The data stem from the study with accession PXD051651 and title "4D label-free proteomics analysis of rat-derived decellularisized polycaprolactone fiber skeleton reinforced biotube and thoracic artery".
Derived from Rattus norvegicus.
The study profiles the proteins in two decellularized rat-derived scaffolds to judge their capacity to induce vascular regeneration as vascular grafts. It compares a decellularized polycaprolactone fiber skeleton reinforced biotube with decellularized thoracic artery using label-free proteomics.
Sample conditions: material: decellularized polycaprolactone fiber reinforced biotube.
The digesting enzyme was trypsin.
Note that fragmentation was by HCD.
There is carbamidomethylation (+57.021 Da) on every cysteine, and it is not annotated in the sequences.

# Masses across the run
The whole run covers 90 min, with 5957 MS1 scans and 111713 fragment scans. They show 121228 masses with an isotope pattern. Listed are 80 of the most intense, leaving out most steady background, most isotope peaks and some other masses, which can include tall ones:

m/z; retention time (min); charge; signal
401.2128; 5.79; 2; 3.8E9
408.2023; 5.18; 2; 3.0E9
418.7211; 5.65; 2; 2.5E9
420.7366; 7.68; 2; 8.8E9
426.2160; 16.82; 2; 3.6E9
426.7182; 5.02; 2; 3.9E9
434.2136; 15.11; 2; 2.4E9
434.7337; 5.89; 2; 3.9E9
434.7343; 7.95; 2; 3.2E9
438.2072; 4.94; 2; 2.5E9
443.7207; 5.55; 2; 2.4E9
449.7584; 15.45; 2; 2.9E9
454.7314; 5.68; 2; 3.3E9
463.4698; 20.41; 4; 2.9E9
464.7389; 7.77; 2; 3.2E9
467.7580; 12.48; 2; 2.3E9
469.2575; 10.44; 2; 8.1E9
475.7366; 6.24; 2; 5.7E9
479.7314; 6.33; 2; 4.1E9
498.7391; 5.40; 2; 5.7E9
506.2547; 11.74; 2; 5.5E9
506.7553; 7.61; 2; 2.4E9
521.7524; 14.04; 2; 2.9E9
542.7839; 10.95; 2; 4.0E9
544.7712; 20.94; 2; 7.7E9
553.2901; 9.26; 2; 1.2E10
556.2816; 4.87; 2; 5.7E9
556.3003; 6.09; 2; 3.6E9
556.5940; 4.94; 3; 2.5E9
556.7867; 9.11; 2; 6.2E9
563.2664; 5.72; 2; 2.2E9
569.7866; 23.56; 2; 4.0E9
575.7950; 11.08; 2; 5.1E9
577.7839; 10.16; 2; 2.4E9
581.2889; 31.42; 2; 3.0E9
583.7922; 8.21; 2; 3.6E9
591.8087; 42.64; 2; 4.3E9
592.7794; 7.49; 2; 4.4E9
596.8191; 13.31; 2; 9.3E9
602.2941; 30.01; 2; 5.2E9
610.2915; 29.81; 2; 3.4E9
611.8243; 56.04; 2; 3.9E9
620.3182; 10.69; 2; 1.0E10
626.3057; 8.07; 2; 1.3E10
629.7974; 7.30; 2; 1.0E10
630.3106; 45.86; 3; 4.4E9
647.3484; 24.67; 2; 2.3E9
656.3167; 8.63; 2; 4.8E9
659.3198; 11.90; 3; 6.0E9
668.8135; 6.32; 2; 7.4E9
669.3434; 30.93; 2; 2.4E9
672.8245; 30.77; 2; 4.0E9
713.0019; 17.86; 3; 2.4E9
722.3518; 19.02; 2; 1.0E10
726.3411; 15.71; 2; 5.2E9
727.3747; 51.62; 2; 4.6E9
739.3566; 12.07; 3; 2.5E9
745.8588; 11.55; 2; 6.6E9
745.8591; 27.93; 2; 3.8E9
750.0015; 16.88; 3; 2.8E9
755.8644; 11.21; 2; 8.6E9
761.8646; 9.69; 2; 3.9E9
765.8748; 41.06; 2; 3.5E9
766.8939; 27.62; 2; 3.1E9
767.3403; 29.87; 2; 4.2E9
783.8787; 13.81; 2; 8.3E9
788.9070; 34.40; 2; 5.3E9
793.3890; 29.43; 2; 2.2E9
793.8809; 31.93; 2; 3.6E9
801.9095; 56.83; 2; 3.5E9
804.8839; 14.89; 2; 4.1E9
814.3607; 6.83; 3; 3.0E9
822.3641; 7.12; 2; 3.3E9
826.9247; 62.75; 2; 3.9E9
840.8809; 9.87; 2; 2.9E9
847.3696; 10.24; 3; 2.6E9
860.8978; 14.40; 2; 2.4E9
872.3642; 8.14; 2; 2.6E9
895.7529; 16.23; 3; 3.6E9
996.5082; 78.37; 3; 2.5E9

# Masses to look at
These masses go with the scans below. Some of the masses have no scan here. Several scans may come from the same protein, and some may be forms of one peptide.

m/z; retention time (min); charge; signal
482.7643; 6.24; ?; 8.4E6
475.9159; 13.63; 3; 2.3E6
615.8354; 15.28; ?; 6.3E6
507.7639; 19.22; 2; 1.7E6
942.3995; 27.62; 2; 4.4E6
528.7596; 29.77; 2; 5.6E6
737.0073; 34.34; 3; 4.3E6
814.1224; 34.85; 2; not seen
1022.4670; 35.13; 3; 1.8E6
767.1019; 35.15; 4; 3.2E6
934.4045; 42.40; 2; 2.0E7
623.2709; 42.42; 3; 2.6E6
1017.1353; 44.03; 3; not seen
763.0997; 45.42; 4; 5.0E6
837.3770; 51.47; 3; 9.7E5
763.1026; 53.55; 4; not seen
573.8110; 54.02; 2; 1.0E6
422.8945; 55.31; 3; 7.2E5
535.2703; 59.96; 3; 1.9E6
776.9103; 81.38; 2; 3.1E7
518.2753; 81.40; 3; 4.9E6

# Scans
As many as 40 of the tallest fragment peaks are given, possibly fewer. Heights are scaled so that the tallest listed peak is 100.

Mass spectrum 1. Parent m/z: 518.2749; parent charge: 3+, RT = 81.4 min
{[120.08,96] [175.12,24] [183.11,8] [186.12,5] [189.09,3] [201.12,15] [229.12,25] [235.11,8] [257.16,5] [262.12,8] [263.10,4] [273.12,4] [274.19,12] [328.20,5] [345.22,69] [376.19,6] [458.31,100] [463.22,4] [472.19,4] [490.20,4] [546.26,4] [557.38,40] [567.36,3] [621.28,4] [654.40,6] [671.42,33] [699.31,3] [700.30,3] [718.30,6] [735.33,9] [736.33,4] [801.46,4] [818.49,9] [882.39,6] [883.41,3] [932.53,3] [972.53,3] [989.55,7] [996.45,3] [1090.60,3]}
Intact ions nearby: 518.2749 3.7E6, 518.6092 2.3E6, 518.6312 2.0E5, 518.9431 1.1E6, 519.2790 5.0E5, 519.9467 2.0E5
Assigned peaks:
m/z 175.12: y1+ +R
m/z 274.19: y2+ +V
m/z 345.22: y3+ +A
m/z 458.31: y4+ +L
m/z 557.38: y5+ +V
m/z 671.42: y6+ +N
m/z 818.49: y7+ +F
m/z 932.53: y8+ +N
m/z 989.55: y9+ +G
m/z 1090.60: y10+ +T
m/z 229.12: b2+ +LD
m/z 376.19: b3+ +F
m/z 463.22: b4+ +S
m/z 735.33: b7+ +TGN
m/z 882.39: b8+ +F
m/z 996.45: b9+ +N
m/z 257.16: y2-NH3+
m/z 328.20: y3-NH3+
m/z 654.40: y6-NH3+
m/z 801.46: y7-NH3+
m/z 972.53: y9-NH3+
m/z 546.26: b5-H2O+
m/z 718.30: b7-NH3+
m/z 201.12: a2+
m/z 189.09: internal ST
m/z 235.11: internal FS
m/z 262.12: internal NF
m/z 263.10: internal DF
m/z 273.12: internal TGN
m/z 120.08: immonium F
Candidates:
  LDFSTGNFNVLAVR | almost certain
Protein: Translocating chain-associated membrane protein 1 (Tram1, Q5XI41)

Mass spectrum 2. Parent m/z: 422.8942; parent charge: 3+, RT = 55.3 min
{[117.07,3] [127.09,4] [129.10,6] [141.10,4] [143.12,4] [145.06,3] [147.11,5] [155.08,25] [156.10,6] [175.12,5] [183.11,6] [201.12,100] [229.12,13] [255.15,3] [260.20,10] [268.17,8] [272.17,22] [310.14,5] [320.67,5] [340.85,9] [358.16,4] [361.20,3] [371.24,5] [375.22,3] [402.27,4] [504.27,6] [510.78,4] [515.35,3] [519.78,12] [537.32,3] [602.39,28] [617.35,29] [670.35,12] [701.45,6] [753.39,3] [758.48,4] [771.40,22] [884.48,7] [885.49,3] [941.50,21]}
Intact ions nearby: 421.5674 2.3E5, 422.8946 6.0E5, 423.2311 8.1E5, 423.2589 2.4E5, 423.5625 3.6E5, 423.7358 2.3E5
Assigned peaks:
m/z 175.12: y1+ +R
m/z 272.17: y2+ +P
m/z 371.24: y3+ +V
m/z 670.35: y6+ +DTT[Dehydrated]
m/z 771.40: y7+ +T
m/z 884.48: y8+ +L
m/z 941.50: y9+ +G
m/z 519.78: y10++ +P
m/z 229.12: b2+ +DI
m/z 255.15: y2-NH3+
m/z 537.32: y5-H2O+
m/z 753.39: y7-H2O+
m/z 510.78: y10-H2O++
m/z 201.12: a2+
m/z 127.09: internal PG-CO
m/z 155.08: internal PG
m/z 183.11: internal T[Dehydrated]V
m/z 268.17: internal IPG
Candidates:
  DIPGLTDTT[Dehydrated]VPR | about even
  DIPGLTDT[Dehydrated]TVPR | about even
Protein: Small ribosomal subunit protein eS6 (Rps6, P62755)

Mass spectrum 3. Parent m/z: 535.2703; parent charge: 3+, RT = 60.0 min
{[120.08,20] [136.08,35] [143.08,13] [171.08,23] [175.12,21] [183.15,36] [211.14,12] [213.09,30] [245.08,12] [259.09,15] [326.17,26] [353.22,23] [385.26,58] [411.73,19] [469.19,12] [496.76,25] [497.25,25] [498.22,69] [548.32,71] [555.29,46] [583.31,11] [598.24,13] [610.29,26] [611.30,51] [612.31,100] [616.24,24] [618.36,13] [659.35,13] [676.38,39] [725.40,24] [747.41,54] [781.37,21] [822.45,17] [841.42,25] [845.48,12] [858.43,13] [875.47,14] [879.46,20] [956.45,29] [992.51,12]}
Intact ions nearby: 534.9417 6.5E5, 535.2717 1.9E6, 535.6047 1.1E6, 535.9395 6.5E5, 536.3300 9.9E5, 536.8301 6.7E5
Assigned peaks:
m/z 175.12: y1+ +R
m/z 385.26: y3+ +PI
m/z 548.32: y4+ +Y
m/z 676.38: y5+ +Q
m/z 747.41: y6+ +A
m/z 875.47: y7+ +Q
m/z 245.08: b2+ +ED
m/z 616.24: b5+ +LEE
m/z 659.35: y5-NH3+
m/z 469.19: b4-H2O+
m/z 598.24: b5-H2O+
m/z 136.08: immonium Y
Candidates:
  EDLEELQAQYPIR | almost certain
Protein: NADH-cytochrome b5 reductase 1 (Cyb5r1, Q5EB81)

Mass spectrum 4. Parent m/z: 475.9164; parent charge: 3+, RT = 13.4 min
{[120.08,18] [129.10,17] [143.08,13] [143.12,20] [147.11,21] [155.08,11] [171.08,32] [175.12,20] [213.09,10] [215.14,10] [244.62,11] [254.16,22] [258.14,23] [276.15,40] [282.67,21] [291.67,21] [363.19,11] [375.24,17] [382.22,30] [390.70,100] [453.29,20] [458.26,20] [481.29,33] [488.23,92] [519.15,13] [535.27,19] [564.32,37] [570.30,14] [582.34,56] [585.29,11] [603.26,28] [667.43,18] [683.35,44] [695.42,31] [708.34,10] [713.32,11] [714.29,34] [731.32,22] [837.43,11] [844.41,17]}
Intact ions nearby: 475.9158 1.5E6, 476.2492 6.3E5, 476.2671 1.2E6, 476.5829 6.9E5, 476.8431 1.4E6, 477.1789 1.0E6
Assigned peaks:
m/z 147.11: y1+ +K
m/z 276.15: y2+ +E
m/z 488.23: y4+ +PD
m/z 244.62: y4++
m/z 603.26: y5+ +D
m/z 731.32: y6+ +Q
m/z 844.41: y7+ +L
m/z 254.16: b2+ +RP
m/z 382.22: b3+ +Q
m/z 481.29: b4+ +V
m/z 582.34: b5+ +T
m/z 291.67: b5++
m/z 695.42: b6+ +L
m/z 129.10: y1-H2O+
m/z 258.14: y2-H2O+
m/z 714.29: y6-NH3+
m/z 564.32: b5-H2O+
m/z 282.67: b5-H2O++
m/z 453.29: a4+
m/z 213.09: internal DP
m/z 215.14: internal TL
Candidates:
  RPQVTLQDPDEK | almost certain
Protein: NADH-cytochrome b5 reductase 1 (Cyb5r1, Q5EB81)

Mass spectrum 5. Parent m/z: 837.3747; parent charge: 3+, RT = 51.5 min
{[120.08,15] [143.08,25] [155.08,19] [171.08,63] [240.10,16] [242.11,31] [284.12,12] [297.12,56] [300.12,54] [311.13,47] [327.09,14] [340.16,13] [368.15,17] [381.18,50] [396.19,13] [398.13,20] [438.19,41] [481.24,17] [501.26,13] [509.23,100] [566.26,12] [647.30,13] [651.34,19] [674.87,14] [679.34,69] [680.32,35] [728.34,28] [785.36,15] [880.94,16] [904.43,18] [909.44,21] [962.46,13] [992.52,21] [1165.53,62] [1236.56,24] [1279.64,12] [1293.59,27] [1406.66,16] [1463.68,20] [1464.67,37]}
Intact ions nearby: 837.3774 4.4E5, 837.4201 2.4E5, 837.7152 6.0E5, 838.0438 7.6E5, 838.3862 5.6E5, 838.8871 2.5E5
Assigned peaks: nothing assigned
Candidates: not identified

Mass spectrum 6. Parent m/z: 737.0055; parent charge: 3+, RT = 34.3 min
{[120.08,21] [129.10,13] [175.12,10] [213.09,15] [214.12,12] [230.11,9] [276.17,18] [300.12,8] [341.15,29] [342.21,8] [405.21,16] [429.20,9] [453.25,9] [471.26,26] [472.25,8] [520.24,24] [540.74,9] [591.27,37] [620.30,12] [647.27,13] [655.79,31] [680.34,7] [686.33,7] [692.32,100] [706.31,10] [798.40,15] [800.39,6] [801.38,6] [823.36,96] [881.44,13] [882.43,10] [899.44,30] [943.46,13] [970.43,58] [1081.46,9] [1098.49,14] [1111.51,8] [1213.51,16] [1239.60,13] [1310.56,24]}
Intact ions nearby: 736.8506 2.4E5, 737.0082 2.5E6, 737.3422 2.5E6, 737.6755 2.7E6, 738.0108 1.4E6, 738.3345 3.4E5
Assigned peaks:
m/z 175.12: y1+ +R
m/z 276.17: y2+ +T
m/z 405.21: y3+ +E
m/z 520.24: y4+ +D
m/z 591.27: y5+ +A
m/z 692.32: y6+ +T
m/z 823.36: y7+ +M
m/z 970.43: y8+ +F
m/z 1098.49: y9+ +Q
m/z 1213.51: y10+ +D
m/z 1310.56: y11+ +P
m/z 655.79: y11++
m/z 706.31: y12++ +T
m/z 214.12: b2+ +VN
m/z 342.21: b3+ +K
m/z 471.26: b4+ +E
m/z 798.40: b7+ +PTE
m/z 899.44: b8+ +T
m/z 1239.60: b11+ +PDQ
m/z 620.30: b11++
m/z 1081.46: y9-NH3+
m/z 540.74: y9-H2O++
m/z 647.27: y11-NH3++
m/z 453.25: b4-H2O+
m/z 881.44: b8-H2O+
m/z 882.43: b8-NH3+
m/z 213.09: internal PD
m/z 341.15: internal PDQ
m/z 429.20: internal PTET
m/z 120.08: immonium F
Candidates:
  VNKEPTETPDQFMTADETR | almost certain
Protein: CD44 antigen (Cd44, P26051)

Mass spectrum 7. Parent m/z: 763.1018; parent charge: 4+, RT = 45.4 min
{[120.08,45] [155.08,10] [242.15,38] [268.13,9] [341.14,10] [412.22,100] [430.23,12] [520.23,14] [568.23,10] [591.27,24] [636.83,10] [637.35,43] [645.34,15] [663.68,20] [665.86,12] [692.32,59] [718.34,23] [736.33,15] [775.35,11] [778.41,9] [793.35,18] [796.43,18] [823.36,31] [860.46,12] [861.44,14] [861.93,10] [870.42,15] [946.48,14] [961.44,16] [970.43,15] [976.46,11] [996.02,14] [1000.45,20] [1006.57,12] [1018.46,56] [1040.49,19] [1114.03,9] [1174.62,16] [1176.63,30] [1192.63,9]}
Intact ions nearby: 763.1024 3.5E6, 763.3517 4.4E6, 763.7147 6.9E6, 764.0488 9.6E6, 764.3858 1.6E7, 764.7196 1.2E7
Relative to scan 6, the neutral mass is about 840.38 Da heavier. The peaks in common include scan 6's y4+, y5+, y6+, y7+ and y8+. Moved by the same mass, divided by the ion's charge: scan 6's b11++ to 1040.49 (b18++ here).
Assigned peaks:
m/z 520.23: y4+
m/z 591.27: y5+ +A
m/z 692.32: y6+ +T
m/z 823.36: y7+ +M
m/z 970.43: y8+ +F
m/z 870.42: b15++
m/z 976.46: b17++ +PD
m/z 1040.49: b18++ +Q
m/z 1114.03: b19++ +F
m/z 341.14: internal PDQ
m/z 120.08: immonium F
Candidates:
  SQEM[Oxidation]VHLVNKEPTETPDQFMTADETR | highly likely
Protein: CD44 antigen (Cd44, P26051)

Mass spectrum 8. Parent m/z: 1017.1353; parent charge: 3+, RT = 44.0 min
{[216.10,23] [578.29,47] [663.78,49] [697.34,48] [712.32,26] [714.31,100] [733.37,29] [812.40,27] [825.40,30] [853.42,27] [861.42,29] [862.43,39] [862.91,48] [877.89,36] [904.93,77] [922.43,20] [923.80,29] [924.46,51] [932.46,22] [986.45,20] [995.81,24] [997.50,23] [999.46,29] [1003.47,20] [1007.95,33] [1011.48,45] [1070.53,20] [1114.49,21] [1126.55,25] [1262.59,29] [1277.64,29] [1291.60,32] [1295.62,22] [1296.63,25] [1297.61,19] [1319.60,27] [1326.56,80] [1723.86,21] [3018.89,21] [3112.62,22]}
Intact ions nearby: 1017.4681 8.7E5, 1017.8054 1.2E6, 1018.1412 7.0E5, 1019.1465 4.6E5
Assigned peaks:
m/z 986.45: y8+
m/z 1114.49: y9+ +Q
m/z 1326.56: y11+ +PD
m/z 663.78: y11++
m/z 714.31: y12++ +T
m/z 877.89: y15++ +PTE
m/z 216.10: b2+ +SQ
m/z 712.32: b6+
m/z 825.40: b7+ +L
m/z 924.46: b8+ +V
m/z 1295.62: b11+ +NKE
m/z 1723.86: b15+
m/z 862.43: b15++
m/z 922.43: y8-CH4SO+
m/z 1277.64: b11-H2O+
m/z 853.42: b15-H2O++
m/z 995.81: prec-CH4SO+++
m/z 1011.48: prec-NH3+++
Candidates:
  SQEMVHLVNKEPTETPDQFM[Oxidation]TADETR | highly likely
Protein: CD44 antigen (Cd44, P26051)

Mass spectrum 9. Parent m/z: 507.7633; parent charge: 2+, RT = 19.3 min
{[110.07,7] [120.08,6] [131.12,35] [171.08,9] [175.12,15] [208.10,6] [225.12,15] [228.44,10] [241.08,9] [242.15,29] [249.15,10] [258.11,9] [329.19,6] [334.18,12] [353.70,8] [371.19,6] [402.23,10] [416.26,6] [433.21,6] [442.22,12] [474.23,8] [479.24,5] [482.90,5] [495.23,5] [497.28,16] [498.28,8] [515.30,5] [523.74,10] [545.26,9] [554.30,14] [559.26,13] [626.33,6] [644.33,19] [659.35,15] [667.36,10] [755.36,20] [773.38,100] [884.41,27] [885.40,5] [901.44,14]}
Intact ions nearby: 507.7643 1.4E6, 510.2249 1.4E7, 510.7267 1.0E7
Assigned peaks:
m/z 175.12: y1+ +R
m/z 515.30: y4+ +KPD
m/z 644.33: y5+ +E
m/z 773.38: y6+ +E
m/z 901.44: y7+ +Q
m/z 242.15: b2+ +LQ
m/z 371.19: b3+ +E
m/z 497.28: y4-H2O+
m/z 249.15: y4-H2O++
m/z 626.33: y5-H2O+
m/z 755.36: y6-H2O+
m/z 884.41: y7-NH3+
m/z 442.22: y7-H2O++
m/z 225.12: b2-NH3+
m/z 258.11: internal QE
Candidates:
  LQEEKPDR | almost certain
Protein: RCG52620, isoform CRA_a (Nxpe3, A6IQR4)

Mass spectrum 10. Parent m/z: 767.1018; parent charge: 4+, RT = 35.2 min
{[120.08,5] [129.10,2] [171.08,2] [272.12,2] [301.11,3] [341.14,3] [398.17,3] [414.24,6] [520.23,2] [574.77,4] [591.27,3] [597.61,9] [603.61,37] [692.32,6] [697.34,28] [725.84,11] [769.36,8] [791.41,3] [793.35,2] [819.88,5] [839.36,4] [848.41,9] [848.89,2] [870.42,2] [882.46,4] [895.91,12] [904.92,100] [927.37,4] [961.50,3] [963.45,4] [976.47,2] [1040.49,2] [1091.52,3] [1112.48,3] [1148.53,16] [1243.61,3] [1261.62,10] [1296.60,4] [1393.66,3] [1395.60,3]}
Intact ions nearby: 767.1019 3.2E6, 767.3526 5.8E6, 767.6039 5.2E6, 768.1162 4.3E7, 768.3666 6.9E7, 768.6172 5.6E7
Compared with scan 7, the neutral mass is about 16.00 Da heavier. Recurring here: scan 7's b15++, b17++, b18++, y4+, y5+ and y6+. Shifted by that mass: scan 7's y7+ to 839.36.
Assigned peaks:
m/z 520.23: y4+
m/z 591.27: y5+ +A
m/z 692.32: y6+ +T
m/z 839.36: y7+ +M[Oxidation]
m/z 819.88: b14++
m/z 870.42: b15++ +T
m/z 976.47: b17++ +PD
m/z 1040.49: b18++ +Q
m/z 1395.60: b24++
m/z 120.08: immonium F
Candidates:
  SQEM[Oxidation]VHLVNKEPTETPDQFM[Oxidation]TADETR | highly likely
Protein: CD44 antigen (Cd44, P26051)

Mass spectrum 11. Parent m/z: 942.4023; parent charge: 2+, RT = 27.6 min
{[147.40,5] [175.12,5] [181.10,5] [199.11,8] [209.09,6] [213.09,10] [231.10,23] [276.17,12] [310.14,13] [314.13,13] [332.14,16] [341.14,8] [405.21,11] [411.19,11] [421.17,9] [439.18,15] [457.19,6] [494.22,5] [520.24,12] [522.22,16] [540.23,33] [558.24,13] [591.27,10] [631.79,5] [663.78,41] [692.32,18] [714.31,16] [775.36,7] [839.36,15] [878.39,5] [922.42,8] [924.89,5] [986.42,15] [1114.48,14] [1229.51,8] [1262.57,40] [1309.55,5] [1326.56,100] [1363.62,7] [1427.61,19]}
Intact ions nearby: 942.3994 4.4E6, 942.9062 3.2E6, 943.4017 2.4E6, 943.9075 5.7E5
Relative to scan 7, this peptide measures about 1165.59 Da lighter. The peaks in common include scan 7's y4+, y5+ and y6+.
Assigned peaks:
m/z 175.12: y1+ +R
m/z 276.17: y2+ +T
m/z 405.21: y3+ +E
m/z 520.24: y4+ +D
m/z 591.27: y5+ +A
m/z 692.32: y6+ +T
m/z 839.36: y7+ +M[Oxidation]
m/z 986.42: y8+ +F
m/z 1114.48: y9+ +Q
m/z 1229.51: y10+ +D
m/z 1326.56: y11+ +P
m/z 663.78: y11++
m/z 1427.61: y12+ +T
m/z 714.31: y12++
m/z 457.19: b4+
m/z 558.24: b5+ +T
m/z 775.36: y7-CH4SO+
m/z 922.42: y8-CH4SO+
m/z 1262.57: y11-CH4SO+
m/z 631.79: y11-CH4SO++
m/z 1363.62: y12-CH4SO+
m/z 209.09: b2-H2O+
m/z 310.14: b3-H2O+
m/z 439.18: b4-H2O+
m/z 540.23: b5-H2O+
m/z 199.11: a2+
m/z 213.09: internal PD
m/z 231.10: internal TE
m/z 314.13: internal TPD
m/z 332.14: internal TET
m/z 341.14: internal PDQ
Candidates:
  EPTETPDQFM[Oxidation]TADETR | almost certain
Protein: CD44 antigen (Cd44, P26051)

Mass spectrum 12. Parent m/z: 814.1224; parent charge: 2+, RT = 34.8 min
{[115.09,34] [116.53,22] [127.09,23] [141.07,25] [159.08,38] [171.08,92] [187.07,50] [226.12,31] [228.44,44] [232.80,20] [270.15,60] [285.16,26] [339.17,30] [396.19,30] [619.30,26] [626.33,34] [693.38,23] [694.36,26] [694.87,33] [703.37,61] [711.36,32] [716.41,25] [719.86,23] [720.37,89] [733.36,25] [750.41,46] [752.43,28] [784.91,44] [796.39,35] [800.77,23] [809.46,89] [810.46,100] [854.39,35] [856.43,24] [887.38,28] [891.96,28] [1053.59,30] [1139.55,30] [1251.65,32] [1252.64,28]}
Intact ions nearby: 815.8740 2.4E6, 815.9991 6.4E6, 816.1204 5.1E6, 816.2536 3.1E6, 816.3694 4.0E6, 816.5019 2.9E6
Assigned peaks: nothing assigned
Candidates: none found

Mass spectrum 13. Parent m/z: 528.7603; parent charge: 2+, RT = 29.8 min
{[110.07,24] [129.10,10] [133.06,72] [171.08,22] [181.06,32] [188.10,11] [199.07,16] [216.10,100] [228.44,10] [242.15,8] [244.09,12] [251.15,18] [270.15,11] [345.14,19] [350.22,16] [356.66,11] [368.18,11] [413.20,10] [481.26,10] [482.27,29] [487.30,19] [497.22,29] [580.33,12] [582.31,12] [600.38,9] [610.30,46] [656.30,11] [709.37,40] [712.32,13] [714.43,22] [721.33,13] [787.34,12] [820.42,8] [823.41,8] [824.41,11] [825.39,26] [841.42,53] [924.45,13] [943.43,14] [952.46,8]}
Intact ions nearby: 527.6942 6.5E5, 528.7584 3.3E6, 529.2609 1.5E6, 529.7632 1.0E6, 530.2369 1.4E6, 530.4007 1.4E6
Relative to scan 8, the neutral mass is about 1992.88 Da lighter. Shared peaks include scan 8's b2+, b6+, b7+ and b8+.
Assigned peaks:
m/z 133.06: y1+ +N
m/z 482.27: y4+ +HLV
m/z 841.42: y7+ +EMV
m/z 216.10: b2+ +SQ
m/z 345.14: b3+ +E
m/z 712.32: b6+ +MVH
m/z 356.66: b6++
m/z 825.39: b7+ +L
m/z 413.20: b7++
m/z 924.45: b8+ +V
m/z 823.41: y7-H2O+
m/z 824.41: y7-NH3+
m/z 952.46: y8-NH3+
m/z 199.07: b2-NH3+
m/z 188.10: a2+
m/z 251.15: internal HL
m/z 350.22: internal VHL
m/z 368.18: internal MVH
m/z 481.26: internal MVHL
m/z 497.22: internal EMVH
m/z 110.07: immonium H
Candidates:
  SQEMVHLVN | almost certain
Protein: CD44 antigen (Cd44, P26051)

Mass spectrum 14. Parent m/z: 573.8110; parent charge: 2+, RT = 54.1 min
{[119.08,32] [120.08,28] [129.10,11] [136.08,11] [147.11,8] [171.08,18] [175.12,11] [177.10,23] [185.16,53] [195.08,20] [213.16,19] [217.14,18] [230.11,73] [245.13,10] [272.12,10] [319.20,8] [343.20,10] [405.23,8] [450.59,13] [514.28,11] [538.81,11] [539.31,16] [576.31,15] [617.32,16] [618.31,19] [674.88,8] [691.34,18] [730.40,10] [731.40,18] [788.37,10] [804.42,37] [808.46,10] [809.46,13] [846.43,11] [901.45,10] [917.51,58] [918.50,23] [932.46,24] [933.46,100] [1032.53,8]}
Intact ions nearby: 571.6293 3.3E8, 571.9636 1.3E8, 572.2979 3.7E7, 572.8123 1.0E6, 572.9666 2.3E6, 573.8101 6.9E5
Assigned peaks:
m/z 147.11: y1+ +K
m/z 319.20: y3+ +AT
m/z 576.31: y5+ +WA
m/z 691.34: y6+ +D
m/z 804.42: y7+ +L
m/z 917.51: y8+ +I
m/z 230.11: b2+ +TQ
m/z 343.20: b3+ +I
m/z 129.10: y1-H2O+
m/z 514.28: y9-H2O++
Candidates:
  TQILDWAATK | almost certain
Protein: Endoglin (Eng, A0ABK0LGP3)

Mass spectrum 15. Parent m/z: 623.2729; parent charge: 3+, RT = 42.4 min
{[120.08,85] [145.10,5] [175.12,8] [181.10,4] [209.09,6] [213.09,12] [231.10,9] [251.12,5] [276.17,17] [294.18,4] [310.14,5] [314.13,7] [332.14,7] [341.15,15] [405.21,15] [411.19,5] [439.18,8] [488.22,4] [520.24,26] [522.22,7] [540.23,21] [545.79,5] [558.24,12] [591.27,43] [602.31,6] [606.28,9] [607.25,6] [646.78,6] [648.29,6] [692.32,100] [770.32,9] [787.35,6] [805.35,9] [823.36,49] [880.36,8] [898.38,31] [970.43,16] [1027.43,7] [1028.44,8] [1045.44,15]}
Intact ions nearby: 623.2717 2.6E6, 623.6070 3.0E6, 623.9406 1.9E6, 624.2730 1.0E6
Against scan 11, this peptide measures about 15.99 Da lighter. Recurring here: that scan's b5+, y1+, y2+, y3+, y4+, y5+ and y6+. Moved by the same mass: scan 11's y7+ to 823.36, y8+ to 970.43.
Assigned peaks:
m/z 175.12: y1+ +R
m/z 276.17: y2+ +T
m/z 405.21: y3+ +E
m/z 520.24: y4+ +D
m/z 591.27: y5+ +A
m/z 692.32: y6+ +T
m/z 823.36: y7+ +M
m/z 970.43: y8+ +F
m/z 558.24: b5+
m/z 770.32: b7+ +PD
m/z 898.38: b8+ +Q
m/z 1045.44: b9+ +F
m/z 805.35: y7-H2O+
m/z 646.78: y11-H2O++
m/z 209.09: b2-H2O+
m/z 310.14: b3-H2O+
m/z 439.18: b4-H2O+
m/z 540.23: b5-H2O+
m/z 880.36: b8-H2O+
m/z 1027.43: b9-H2O+
m/z 213.09: internal PD
m/z 231.10: internal TE
m/z 314.13: internal TPD
m/z 332.14: internal TET
m/z 341.15: internal PDQ
m/z 120.08: immonium F
m/z 1028.44: b9-H2O+ iso1
Candidates:
  EPTETPDQFMTADETR | almost certain
Protein: CD44 antigen (Cd44, P26051)

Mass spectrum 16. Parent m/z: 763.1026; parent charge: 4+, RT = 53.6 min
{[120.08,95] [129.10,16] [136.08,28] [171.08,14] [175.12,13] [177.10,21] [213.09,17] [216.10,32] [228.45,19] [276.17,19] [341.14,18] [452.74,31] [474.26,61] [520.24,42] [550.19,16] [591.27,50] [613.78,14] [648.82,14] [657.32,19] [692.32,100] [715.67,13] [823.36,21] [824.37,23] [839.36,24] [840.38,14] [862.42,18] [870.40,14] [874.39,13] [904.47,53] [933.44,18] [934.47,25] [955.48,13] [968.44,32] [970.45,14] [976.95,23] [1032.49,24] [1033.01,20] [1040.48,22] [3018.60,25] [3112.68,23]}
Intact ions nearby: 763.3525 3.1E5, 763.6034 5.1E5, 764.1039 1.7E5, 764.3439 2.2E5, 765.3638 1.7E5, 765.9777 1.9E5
Same precursor as scan 7, but 8 min later. Shared peaks include that scan's b15++, b18++, y4+, y5+, y6+, y7+ and y8+.
Assigned peaks:
m/z 175.12: y1+ +R
m/z 276.17: y2+ +T
m/z 520.24: y4+ +DE
m/z 591.27: y5+ +A
m/z 692.32: y6+ +T
m/z 823.36: y7+ +M
m/z 970.45: y8+ +F
m/z 216.10: b2+ +SQ
m/z 870.40: b15++
m/z 1040.48: b18++ +PDQ
m/z 824.37: b7-NH3+
m/z 213.09: internal PD
m/z 341.14: internal PDQ
m/z 120.08: immonium F
Candidates:
  SQEM[Oxidation]VHLVNKEPTETPDQFMTADETR | more likely than not
  SQEMVHLVNKEPTETPDQFM[Oxidation]TADETR | less likely
Protein: CD44 antigen (Cd44, P26051)

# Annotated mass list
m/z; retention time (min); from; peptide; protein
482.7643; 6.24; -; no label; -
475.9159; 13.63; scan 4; RPQVTLQDPDEK; Cyb5r1
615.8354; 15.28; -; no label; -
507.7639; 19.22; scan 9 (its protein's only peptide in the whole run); LQEEKPDR; Nxpe3 (rests on one peptide)
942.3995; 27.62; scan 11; EPTETPDQFM[Oxidation]TADETR; Cd44
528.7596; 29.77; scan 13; SQEMVHLVN; Cd44
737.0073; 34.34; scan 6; VNKEPTETPDQFMTADETR; Cd44
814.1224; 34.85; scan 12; no label; -
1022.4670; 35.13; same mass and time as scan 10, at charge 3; SQEM[Oxidation]VHLVNKEPTETPDQFM[Oxidation]TADETR; Cd44
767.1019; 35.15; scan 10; SQEM[Oxidation]VHLVNKEPTETPDQFM[Oxidation]TADETR; Cd44
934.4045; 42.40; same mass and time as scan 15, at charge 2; EPTETPDQFMTADETR; Cd44
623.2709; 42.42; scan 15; EPTETPDQFMTADETR; Cd44
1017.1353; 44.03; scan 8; SQEMVHLVNKEPTETPDQFM[Oxidation]TADETR; Cd44
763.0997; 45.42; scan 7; SQEM[Oxidation]VHLVNKEPTETPDQFMTADETR; Cd44
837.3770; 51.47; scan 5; no label; -
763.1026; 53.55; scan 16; SQEM[Oxidation]VHLVNKEPTETPDQFMTADETR (site uncertain); Cd44
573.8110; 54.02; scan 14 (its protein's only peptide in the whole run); TQILDWAATK; Eng (rests on one peptide)
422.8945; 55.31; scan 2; DIPGLTDTT[Dehydrated]VPR (site uncertain); Rps6
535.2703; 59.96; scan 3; EDLEELQAQYPIR; Cyb5r1
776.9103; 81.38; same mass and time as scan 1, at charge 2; LDFSTGNFNVLAVR; Tram1
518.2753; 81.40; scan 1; LDFSTGNFNVLAVR; Tram1

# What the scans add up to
- Scans 3 and 4: 2 peptides of NADH-cytochrome b5 reductase 1 (Cyb5r1, Q5EB81). These scans cover residues 35-46 and 224-236 of its 305 residues.
- Scans 6, 7, 8, 10, 11, 13, 15 and 16: 4 peptides of CD44 antigen (Cd44, P26051). These scans cover residues 467-492 of its 503 residues.